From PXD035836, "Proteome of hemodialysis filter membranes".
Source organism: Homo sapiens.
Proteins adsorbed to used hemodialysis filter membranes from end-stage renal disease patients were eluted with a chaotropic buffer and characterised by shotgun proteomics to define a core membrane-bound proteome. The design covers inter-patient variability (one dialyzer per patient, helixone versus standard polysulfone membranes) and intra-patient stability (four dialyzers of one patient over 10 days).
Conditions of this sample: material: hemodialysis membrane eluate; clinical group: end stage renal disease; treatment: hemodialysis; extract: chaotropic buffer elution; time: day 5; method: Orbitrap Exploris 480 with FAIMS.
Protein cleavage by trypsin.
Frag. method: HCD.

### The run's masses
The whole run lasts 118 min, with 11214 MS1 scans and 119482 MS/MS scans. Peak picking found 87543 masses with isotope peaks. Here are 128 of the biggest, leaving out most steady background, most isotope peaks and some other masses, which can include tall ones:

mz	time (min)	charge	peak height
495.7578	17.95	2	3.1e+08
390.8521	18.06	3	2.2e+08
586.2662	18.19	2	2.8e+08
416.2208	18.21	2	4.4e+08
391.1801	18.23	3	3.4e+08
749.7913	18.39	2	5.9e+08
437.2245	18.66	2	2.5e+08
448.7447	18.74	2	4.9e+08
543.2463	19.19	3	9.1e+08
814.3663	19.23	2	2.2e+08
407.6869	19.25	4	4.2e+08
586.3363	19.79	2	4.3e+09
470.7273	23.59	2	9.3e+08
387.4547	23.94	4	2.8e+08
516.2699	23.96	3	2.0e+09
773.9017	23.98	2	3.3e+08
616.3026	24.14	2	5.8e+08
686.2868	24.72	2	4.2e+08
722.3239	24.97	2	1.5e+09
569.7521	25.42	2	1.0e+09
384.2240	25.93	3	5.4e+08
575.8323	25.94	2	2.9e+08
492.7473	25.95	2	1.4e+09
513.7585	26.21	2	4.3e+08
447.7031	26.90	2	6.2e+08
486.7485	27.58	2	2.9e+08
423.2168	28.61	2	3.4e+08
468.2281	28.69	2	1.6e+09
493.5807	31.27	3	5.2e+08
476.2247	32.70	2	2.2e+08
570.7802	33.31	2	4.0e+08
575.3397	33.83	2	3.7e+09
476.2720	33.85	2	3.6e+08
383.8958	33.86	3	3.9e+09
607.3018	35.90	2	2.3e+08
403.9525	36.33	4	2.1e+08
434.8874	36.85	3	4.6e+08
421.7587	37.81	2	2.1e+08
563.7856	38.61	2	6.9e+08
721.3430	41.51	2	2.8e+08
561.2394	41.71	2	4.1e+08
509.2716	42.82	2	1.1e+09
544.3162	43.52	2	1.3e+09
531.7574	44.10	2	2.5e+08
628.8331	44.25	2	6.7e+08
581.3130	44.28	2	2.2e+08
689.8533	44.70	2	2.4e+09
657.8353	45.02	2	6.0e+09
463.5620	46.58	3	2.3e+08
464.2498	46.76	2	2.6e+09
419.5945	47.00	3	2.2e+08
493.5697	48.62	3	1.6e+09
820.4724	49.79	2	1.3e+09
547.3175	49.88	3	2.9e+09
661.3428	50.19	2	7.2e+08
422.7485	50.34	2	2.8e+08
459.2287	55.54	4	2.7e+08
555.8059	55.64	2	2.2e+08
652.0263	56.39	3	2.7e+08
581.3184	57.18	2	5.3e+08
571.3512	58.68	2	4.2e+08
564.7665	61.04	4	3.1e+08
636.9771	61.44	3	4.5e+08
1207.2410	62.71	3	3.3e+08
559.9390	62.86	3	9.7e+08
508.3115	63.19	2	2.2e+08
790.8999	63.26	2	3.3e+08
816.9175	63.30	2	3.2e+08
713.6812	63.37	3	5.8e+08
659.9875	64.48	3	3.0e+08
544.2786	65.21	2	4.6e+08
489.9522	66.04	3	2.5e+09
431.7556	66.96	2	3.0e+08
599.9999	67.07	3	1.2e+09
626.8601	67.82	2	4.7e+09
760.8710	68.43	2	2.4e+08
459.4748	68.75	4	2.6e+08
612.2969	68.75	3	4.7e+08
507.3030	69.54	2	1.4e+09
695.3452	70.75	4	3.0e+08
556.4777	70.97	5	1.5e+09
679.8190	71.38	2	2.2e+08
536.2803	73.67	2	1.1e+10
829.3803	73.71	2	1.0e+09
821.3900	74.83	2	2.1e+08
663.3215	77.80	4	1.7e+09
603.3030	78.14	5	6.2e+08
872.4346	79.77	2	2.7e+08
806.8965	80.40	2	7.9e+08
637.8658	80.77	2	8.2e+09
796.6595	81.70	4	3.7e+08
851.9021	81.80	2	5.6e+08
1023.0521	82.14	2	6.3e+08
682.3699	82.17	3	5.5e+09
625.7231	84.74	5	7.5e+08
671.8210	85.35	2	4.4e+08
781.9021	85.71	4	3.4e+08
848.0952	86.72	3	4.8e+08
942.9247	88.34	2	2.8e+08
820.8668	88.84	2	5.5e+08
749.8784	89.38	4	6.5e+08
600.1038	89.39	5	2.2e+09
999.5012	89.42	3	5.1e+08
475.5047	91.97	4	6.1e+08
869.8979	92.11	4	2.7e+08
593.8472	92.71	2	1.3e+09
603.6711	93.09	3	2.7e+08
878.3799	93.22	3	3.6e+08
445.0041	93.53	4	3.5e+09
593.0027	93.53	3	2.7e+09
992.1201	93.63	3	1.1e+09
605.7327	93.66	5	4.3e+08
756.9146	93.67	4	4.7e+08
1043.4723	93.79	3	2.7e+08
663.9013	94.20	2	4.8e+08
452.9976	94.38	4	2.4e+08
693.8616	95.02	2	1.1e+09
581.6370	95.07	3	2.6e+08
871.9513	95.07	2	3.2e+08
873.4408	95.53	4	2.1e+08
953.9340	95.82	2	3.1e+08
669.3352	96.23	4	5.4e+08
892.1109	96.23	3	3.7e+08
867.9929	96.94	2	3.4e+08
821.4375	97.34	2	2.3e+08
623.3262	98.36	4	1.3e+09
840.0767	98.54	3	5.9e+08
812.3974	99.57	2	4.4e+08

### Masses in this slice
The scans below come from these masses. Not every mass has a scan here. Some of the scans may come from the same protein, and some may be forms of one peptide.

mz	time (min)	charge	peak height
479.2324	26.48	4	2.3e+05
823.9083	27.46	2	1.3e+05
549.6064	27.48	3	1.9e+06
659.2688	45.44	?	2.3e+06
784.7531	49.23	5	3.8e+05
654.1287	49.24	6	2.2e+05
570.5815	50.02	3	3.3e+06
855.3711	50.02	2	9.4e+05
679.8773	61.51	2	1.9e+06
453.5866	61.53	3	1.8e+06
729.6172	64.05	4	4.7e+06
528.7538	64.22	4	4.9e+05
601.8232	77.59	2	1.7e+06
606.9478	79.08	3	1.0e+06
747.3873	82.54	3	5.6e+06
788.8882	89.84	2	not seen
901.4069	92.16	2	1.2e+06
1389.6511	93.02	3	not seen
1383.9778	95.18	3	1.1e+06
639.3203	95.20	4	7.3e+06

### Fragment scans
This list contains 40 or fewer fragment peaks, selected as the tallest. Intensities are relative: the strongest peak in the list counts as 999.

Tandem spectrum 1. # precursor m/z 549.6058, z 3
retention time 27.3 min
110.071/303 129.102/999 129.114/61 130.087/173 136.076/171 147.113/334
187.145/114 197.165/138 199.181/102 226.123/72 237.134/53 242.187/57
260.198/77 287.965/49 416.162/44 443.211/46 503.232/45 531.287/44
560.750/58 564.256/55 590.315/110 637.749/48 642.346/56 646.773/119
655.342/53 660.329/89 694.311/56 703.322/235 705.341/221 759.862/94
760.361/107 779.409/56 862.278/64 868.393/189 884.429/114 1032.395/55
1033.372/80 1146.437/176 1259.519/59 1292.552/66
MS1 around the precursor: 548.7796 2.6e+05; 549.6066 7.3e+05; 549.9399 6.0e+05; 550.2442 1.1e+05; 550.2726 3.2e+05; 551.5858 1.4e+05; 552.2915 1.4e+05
Assigned peaks: 110.071: immonium H, 129.102: y1-H2O+, 130.087: y1-NH3+, 136.076: immonium Y, 147.113: y1+, 242.187: b2+, 260.198: y2+, 503.232: y8++, 560.750: y9++, 564.256: b10-NH3++, 590.315: y5+, 642.346: b6+, 646.773: y11++, 694.311: b12++, 703.322: y12++, 705.341: y6+, 759.862: y13++, 760.361: y13++ M+1, 779.409: b7+, 1292.552: y11+
Candidates, best first:
1) KLIGDDHYDSENIK (0.99)

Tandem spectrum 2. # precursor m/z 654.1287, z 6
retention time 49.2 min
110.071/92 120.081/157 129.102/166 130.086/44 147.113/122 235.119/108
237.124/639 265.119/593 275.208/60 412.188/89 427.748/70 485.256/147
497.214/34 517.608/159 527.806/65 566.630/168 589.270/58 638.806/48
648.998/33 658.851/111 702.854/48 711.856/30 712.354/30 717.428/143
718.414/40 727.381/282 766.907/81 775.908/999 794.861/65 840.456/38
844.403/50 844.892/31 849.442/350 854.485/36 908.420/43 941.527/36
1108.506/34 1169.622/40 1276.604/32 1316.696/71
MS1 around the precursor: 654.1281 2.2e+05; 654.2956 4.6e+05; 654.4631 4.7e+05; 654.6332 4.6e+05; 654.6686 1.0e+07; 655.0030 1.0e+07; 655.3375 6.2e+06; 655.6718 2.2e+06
Assigned peaks: 110.071: immonium H, 120.081: immonium F, 129.102: y1-H2O+, 130.086: y1-NH3+, 147.113: y1+, 844.403: y7-H2O+
Candidates, best first:
1) HEIDSYDDRFQSADETGQDLVNANHEASDEVREK (0.60)
2) none of these (0.40)

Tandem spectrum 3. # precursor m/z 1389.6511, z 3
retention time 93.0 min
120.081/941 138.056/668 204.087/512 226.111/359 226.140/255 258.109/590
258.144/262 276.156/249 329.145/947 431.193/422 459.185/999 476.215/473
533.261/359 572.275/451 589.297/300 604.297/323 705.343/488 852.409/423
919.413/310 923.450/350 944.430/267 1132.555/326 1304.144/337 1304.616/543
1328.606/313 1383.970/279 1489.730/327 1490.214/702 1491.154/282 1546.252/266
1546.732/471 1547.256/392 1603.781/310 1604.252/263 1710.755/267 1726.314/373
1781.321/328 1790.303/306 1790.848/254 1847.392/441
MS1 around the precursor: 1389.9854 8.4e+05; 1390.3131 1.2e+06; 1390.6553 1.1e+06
Assigned peaks: 120.081: immonium F, 258.109: b2+, 258.144: y2-H2O+, 276.156: y2+, 329.145: b3+, 459.185: b4-NH3+, 476.215: b4+, 533.261: y4+, 572.275: b5-NH3+, 589.297: b5+, 604.297: y5+, 705.343: y6+, 852.409: y7+, 919.413: y15++, 923.450: y8+, 1328.606: y11+, 1383.970: prec-NH3+++, 1489.730: y27++, 1546.252: y28++, 1603.781: y29++, 1781.321: y32-NH3++
Candidates, best first:
1) QEAFLENEDLGNSLGSAEALLQKHEDFEEAFTAQEEK (0.90)

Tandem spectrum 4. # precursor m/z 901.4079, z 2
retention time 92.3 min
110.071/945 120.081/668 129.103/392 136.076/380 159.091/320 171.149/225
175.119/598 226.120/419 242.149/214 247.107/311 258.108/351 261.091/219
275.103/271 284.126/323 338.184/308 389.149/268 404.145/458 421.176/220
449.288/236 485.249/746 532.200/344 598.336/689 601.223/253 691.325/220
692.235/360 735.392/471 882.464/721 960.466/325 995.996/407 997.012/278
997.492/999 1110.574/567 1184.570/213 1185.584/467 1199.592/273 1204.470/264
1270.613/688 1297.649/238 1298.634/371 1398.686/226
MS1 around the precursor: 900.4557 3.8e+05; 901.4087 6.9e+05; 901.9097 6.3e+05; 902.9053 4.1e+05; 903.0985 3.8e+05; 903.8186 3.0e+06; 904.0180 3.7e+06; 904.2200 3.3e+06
Assigned peaks: 110.071: immonium H, 120.081: immonium F, 136.076: immonium Y, 175.119: y1+, 247.107: a2+, 258.108: int. EQ, 275.103: b2+, 338.184: y2+, 389.149: int. C(cam)LD, 404.145: b3+, 421.176: int. YEQ, 485.249: y3+, 532.200: b4+, 598.336: y4+, 691.325: y10-NH3++, 692.235: b5+, 735.392: y5+, 882.464: y6+, 997.492: y7+, 1110.574: y8+, 1204.470: b9+, 1270.613: y9+, 1398.686: y10+
Candidates, best first:
1) (pyro)-QYEQC(cam)LDFHLFYR (0.99)

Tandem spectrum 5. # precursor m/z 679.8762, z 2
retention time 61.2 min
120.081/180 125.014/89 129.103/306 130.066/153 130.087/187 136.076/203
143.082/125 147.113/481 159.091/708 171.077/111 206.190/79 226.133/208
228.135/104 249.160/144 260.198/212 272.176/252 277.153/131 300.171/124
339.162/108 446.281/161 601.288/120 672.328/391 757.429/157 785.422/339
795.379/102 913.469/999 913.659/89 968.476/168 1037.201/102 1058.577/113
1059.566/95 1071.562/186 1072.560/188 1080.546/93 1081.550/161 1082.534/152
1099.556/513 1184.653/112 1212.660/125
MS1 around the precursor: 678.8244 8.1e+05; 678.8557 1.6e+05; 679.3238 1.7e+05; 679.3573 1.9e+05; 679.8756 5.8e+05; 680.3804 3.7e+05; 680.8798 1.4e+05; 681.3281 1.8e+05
Assigned peaks: 129.103: y1-H2O+, 130.087: y1-NH3+, 147.113: y1+, 159.091: immonium W, 260.198: y2+, 272.176: int. WI-CO, 300.171: int. WI, 446.281: y3+, 601.288: b5+, 672.328: b6+, 785.422: b7+, 913.469: b8+, 1071.562: a9+, 1072.560: a9+ M+1, 1081.550: b9-H2O+, 1082.534: b9-NH3+, 1099.556: b9+, 1184.653: y10-H2O+, 1212.660: b10+
Candidates, best first:
1) RDVTEAIQWIK (0.99)

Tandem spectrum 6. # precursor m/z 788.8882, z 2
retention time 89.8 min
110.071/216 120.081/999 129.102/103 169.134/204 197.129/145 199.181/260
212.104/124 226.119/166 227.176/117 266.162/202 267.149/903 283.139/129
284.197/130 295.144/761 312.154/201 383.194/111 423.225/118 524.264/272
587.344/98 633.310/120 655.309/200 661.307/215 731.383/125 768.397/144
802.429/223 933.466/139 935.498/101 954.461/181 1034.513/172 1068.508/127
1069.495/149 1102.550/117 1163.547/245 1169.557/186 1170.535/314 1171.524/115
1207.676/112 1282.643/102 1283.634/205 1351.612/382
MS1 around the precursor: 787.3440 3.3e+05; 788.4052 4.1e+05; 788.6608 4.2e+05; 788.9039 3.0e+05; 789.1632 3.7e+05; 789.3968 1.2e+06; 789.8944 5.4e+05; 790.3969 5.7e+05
Assigned peaks: 120.081: immonium F, 129.102: y1-H2O+, 267.149: a2+, 295.144: b2+, 423.225: y3+, 524.264: y4+, 633.310: y11-NH3++, 655.309: y5+, 768.397: y6+, 954.461: y8+, 1068.508: y9+, 1169.557: y10+, 1282.643: y11+, 1283.634: b11-H2O+
Candidates, best first:
1) FFLTNGEIMTFEK (0.99)
Likely also present: LLGMETMAWQEIR, 2+, precursor 789.40. Ions: 227.176: b2+, 284.197: b3+, 731.383: y5+, 933.466: y7+, 1034.513: y8+, 1163.547: y9+, 1351.612: y11+

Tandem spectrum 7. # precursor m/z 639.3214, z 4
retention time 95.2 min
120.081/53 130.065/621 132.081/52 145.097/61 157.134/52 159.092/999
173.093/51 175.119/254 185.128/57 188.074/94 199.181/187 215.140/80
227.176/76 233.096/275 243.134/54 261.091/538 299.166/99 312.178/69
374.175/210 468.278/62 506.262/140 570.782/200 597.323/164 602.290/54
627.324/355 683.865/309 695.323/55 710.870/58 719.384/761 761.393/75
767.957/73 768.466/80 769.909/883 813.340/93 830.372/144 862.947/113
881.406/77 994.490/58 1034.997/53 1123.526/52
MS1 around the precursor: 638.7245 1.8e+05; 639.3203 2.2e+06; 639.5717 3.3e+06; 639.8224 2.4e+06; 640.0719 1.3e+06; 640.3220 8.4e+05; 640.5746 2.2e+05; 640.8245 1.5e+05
Assigned peaks: 145.097: int. TA-CO, 157.134: int. AL-CO, 159.092: immonium W, 173.093: int. TA, 175.119: y1+, 185.128: int. AL, 199.181: int. IL-CO, 215.140: int. EI-CO, 227.176: int. IL, 233.096: a2+, 243.134: int. EI, 261.091: b2+, 299.166: y4++, 312.178: y2+, 374.175: b3+, 468.278: y3+, 506.262: y7++, 570.782: y8++, 597.323: y4+, 602.290: b5+, 627.324: y9++, 683.865: y10++, 695.323: y5-NH3+, 710.870: y11-NH3++, 719.384: y11++, 761.393: y12-NH3++, 769.909: y12++, 813.340: b7-NH3+, 830.372: b7+, 862.947: y13++, 881.406: y6-NH3+, 994.490: y7-NH3+, 1123.526: y8-NH3+
Candidates, best first:
1) MEILDNNWTALLELWDERHR (0.99)

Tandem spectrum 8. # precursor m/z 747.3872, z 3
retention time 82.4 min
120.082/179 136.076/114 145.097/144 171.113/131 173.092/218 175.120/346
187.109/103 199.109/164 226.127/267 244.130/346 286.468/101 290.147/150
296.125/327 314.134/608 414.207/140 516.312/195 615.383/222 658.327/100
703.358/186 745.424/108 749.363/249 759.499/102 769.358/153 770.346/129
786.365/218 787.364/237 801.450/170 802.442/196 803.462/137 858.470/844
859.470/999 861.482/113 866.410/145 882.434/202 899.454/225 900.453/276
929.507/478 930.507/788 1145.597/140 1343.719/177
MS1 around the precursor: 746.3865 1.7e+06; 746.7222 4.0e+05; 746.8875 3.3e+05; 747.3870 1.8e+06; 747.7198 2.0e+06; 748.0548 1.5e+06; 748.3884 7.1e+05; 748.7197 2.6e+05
Assigned peaks: 145.097: a2+, 173.092: b2+, 175.120: y1+, 244.130: b3+, 290.147: y2+, 296.125: int. PTD-H2O, 314.134: int. PTD, 516.312: y4+, 615.383: y5+, 786.365: b8+, 801.450: y7+, 858.470: y8+, 899.454: b9+, 929.507: y9+
Candidates, best first:
1) TAAINADELPTDVAGGEVLLDR (0.99)

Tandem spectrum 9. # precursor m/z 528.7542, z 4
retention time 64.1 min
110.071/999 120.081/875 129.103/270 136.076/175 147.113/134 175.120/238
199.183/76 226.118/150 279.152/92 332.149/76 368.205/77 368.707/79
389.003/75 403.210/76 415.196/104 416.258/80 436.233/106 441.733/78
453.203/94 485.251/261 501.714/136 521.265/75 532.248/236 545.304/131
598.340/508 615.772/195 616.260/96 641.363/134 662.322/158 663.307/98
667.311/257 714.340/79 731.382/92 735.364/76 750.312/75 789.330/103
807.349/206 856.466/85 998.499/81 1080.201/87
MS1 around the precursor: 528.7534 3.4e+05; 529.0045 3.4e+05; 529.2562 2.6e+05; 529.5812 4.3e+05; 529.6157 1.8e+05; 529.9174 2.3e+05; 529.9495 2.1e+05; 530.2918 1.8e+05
Against scan 4, the neutral mass is about 310.19 Da heavier. The peaks in common include scan 4's y1+, y3+ and y4+. Moved by the same mass: that scan's b3+ to 714.340 (b5+ here).
Assigned peaks: 110.071: immonium H, 120.081: immonium F, 136.076: immonium Y, 175.120: y1+, 368.205: y5++, 441.733: y6++, 485.251: y3+, 501.714: b7++, 598.340: y4+, 615.772: b9++, 714.340: b5+
Candidates, best first:
1) HRQYEQC(cam)LDFHLFYR (0.99)

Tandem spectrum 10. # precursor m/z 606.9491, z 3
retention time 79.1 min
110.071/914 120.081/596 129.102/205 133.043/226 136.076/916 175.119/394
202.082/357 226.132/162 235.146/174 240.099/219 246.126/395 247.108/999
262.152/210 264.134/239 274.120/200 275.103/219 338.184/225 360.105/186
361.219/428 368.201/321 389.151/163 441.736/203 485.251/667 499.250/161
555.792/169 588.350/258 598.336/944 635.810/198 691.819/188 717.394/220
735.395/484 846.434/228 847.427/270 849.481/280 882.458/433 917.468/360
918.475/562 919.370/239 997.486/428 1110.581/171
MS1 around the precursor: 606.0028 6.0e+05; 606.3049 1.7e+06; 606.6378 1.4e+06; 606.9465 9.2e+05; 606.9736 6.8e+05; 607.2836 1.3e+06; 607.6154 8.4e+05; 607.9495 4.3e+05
Compared with scan 4, this peptide measures about 17.02 Da heavier. Recurring here: scan 4's y1+, y2+, y3+, y4+, y5+, y6+, y7+ and y8+.
Assigned peaks: 110.071: immonium H, 120.081: immonium F, 133.043: immonium C(cam), 136.076: immonium Y, 175.119: y1+, 264.134: a2+, 274.120: b2-H2O+, 275.103: b2-NH3+, 338.184: y2+, 368.201: y5++, 389.151: int. C(cam)LD, 441.736: y6++, 485.251: y3+, 499.250: y7++, 555.792: y8++, 598.336: y4+, 635.810: y9++, 735.395: y5+, 882.458: y6+, 919.370: b7-H2O+, 997.486: y7+, 1110.581: y8+
Candidates, best first:
1) QYEQC(cam)LDFHLFYR (0.99)

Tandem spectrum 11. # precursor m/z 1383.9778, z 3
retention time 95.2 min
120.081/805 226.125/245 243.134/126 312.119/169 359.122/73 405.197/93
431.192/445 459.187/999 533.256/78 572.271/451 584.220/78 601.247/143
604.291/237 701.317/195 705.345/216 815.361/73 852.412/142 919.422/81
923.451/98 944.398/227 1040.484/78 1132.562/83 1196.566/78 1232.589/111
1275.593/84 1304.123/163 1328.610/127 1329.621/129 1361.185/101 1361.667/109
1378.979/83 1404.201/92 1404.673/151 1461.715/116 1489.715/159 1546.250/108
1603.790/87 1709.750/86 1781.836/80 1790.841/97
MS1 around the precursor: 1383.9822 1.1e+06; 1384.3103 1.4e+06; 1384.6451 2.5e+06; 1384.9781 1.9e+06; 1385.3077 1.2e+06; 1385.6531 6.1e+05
Relative to scan 3, the neutral mass is about 17.02 Da lighter. Shared peaks include scan 3's y6+, y7+, y8+, y11+, y15++, y27++, y28++ and y29++. Moved by the same mass: scan 3's b3+ to 312.119, b4+ to 459.187, b5+ to 572.271.
Assigned peaks: 120.081: immonium F, 243.134: int. LE, 312.119: b3+, 359.122: int. NED, 405.197: y3+, 431.192: a4+, 459.187: b4+, 533.256: y4+, 572.271: b5+, 604.291: y5+, 701.317: b6+, 705.345: y6+, 815.361: b7+, 852.412: y7+, 919.422: y15++, 923.451: y8+, 944.398: b8+, 1196.566: y20++, 1275.593: y22++, 1304.123: y23++, 1328.610: y11+, 1329.621: y11+ M+1, 1489.715: y27++, 1546.250: y28++, 1603.790: y29++, 1709.750: y14+
Candidates, best first:
1) (pyro)-QEAFLENEDLGNSLGSAEALLQKHEDFEEAFTAQEEK (0.99)

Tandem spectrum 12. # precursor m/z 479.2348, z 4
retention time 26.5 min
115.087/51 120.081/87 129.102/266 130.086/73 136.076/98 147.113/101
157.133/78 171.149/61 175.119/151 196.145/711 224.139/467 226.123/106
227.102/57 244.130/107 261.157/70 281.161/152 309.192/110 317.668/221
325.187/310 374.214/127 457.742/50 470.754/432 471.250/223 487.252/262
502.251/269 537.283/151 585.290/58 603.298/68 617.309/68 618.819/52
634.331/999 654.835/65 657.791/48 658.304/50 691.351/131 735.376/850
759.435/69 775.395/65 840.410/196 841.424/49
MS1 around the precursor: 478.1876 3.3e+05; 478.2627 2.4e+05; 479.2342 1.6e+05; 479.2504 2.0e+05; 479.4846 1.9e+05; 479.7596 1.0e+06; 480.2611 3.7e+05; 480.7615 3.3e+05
Assigned peaks: 129.102: y1-H2O+, 130.086: y1-NH3+, 147.113: y1+, 244.130: y4++, 261.157: y2+, 471.250: b8++, 487.252: y4+, 657.791: b11++
Candidates, best first:
1) KETKPEPMEEDLPENK (0.90)

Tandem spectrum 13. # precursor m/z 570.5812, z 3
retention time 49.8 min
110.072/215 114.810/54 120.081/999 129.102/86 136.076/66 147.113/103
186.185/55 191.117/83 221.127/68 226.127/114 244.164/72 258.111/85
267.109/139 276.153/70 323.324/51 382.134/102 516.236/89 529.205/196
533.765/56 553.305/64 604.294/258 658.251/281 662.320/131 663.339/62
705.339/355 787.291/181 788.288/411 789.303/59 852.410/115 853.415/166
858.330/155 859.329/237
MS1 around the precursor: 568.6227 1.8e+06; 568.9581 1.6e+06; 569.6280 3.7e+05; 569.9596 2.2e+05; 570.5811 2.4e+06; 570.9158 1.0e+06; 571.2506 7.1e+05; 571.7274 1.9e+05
Compared with scan 3, the neutral mass is about 2457.21 Da lighter. Shared peaks include scan 3's y2+, y5+, y6+ and y7+.
Assigned peaks: 110.072: immonium H, 120.081: immonium F, 129.102: y1-H2O+, 147.113: y1+, 267.109: b2+, 276.153: y2+, 382.134: b3+, 516.236: y4-NH3+, 529.205: b4+, 604.294: y5+, 658.251: b5+, 705.339: y6+, 787.291: b6+, 852.410: y7+, 858.330: b7+
Candidates, best first:
1) HEDFEEAFTAQEEK (0.99)

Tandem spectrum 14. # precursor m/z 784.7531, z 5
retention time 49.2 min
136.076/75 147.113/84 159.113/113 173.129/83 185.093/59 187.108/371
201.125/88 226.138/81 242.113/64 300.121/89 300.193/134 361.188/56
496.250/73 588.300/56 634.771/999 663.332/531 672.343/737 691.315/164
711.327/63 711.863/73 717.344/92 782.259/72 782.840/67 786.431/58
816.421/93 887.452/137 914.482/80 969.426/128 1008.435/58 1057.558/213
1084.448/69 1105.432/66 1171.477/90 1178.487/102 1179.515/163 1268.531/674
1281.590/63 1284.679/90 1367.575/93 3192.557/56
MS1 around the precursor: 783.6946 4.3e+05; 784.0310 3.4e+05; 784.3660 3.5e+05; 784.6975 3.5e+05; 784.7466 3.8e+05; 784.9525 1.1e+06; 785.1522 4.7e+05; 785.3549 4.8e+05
Assigned peaks: 136.076: immonium Y, 147.113: y1+, 782.840: b13++, 1105.432: b19++, 1268.531: b22++
Candidates, best first:
1) HEIDSYDDRFQSADETGQDLVNANHEASDEVREK (0.60)
2) none of these (0.40)

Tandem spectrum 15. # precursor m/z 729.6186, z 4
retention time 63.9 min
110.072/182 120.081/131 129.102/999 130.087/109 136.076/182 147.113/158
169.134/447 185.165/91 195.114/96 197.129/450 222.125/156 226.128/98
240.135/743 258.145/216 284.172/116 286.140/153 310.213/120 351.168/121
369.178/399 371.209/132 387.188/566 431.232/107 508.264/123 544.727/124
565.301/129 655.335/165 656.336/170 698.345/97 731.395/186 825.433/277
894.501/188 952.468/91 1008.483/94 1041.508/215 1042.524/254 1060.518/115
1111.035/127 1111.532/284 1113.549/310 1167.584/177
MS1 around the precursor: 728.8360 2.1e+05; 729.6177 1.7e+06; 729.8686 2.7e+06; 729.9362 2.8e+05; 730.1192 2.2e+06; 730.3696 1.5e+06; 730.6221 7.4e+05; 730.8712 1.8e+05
Assigned peaks: 110.072: immonium H, 120.081: immonium F, 129.102: y1-H2O+, 130.087: y1-NH3+, 136.076: immonium Y, 147.113: y1+, 169.134: int. PV-CO, 197.129: int. PV, 240.135: b2-H2O+, 258.145: b2+, 284.172: y2+, 310.213: int. PVL, 369.178: b3-H2O+, 371.209: y3+, 387.188: b3+, 508.264: y4+, 565.301: b5-H2O+, 655.335: y5+, 825.433: y7+, 1041.508: y9+
Candidates, best first:
1) EKEPVLTSEDYGKDLVASEGLFHSHK (0.90)

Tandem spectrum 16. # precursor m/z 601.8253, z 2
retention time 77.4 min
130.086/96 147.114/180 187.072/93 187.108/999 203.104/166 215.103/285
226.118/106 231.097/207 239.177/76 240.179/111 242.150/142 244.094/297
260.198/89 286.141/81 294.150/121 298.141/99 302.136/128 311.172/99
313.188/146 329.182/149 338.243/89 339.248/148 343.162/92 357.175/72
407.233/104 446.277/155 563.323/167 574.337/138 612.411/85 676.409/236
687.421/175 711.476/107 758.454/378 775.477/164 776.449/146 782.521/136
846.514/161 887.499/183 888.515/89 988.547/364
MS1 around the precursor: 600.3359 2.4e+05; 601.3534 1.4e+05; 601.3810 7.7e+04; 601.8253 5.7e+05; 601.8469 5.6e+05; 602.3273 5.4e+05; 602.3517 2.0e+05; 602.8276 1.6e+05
Compared with scan 5, this peptide measures about 156.10 Da lighter. Recurring here: that scan's y1+, y2+ and y3+.
Assigned peaks: 130.086: y1-NH3+, 147.114: y1+, 187.108: a2+, 203.104: int. TE-CO, 215.103: b2+, 231.097: int. TE, 242.150: int. IQ, 260.198: y2+, 298.141: b3-H2O+, 302.136: int. TEA, 313.188: int. AIQ, 446.277: y3+, 574.337: y4+, 687.421: y5+, 758.454: y6+, 887.499: y7+, 988.547: y8+
Candidates, best first:
1) DVTEAIQWIK (0.99)
Likely also present: ADGLAVIGVLM(ox)K, 2+, precursor 601.85. Ions: 187.072: b2+, 244.094: b3+, 294.150: y2+, 357.175: b4+, 407.233: y3+, 563.323: y5+, 676.409: y6+, 775.477: y7+, 846.514: y8+

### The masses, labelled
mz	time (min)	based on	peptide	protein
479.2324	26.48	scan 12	KETKPEPMEEDLPENK	STIP1
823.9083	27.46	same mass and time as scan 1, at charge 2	KLIGDDHYDSENIK	SPTA1
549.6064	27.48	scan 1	KLIGDDHYDSENIK	SPTA1
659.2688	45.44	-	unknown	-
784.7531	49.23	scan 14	HEIDSYDDRFQSADETGQDLVNANHEASDEVREK (uncertain)	SPTA1, if the peptide is right
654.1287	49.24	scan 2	HEIDSYDDRFQSADETGQDLVNANHEASDEVREK (uncertain)	SPTA1, if the peptide is right
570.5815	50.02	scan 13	HEDFEEAFTAQEEK	SPTA1
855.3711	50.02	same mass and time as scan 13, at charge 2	HEDFEEAFTAQEEK	SPTA1
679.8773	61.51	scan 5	RDVTEAIQWIK	SPTA1
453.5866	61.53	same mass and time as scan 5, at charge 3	RDVTEAIQWIK	SPTA1
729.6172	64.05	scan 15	EKEPVLTSEDYGKDLVASEGLFHSHK	SPTA1
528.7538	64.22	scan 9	HRQYEQC(cam)LDFHLFYR	SPTA1
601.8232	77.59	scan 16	DVTEAIQWIK	SPTA1
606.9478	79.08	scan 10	QYEQC(cam)LDFHLFYR	SPTA1
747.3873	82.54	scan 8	TAAINADELPTDVAGGEVLLDR	SPTA1
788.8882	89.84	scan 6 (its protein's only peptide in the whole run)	FFLTNGEIMTFEK	MBL2 (rests on one peptide)
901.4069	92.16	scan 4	(pyro)-QYEQC(cam)LDFHLFYR	SPTA1
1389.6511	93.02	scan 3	QEAFLENEDLGNSLGSAEALLQKHEDFEEAFTAQEEK	SPTA1
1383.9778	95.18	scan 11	(pyro)-QEAFLENEDLGNSLGSAEALLQKHEDFEEAFTAQEEK	SPTA1
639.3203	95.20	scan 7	MEILDNNWTALLELWDERHR	SPTA1

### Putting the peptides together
- Scans 1, 3, 4, 5, 7, 8, 9, 10, 11, 13, 15 and 16: 10 peptides of Spectrin alpha chain, erythrocytic 1 (SPTA1, P02549). These scans cover residues 271-307, 390-411, 451-483, 495-531 and 541-554 of its 2419 residues. Scans 2 and 14 may belong here too.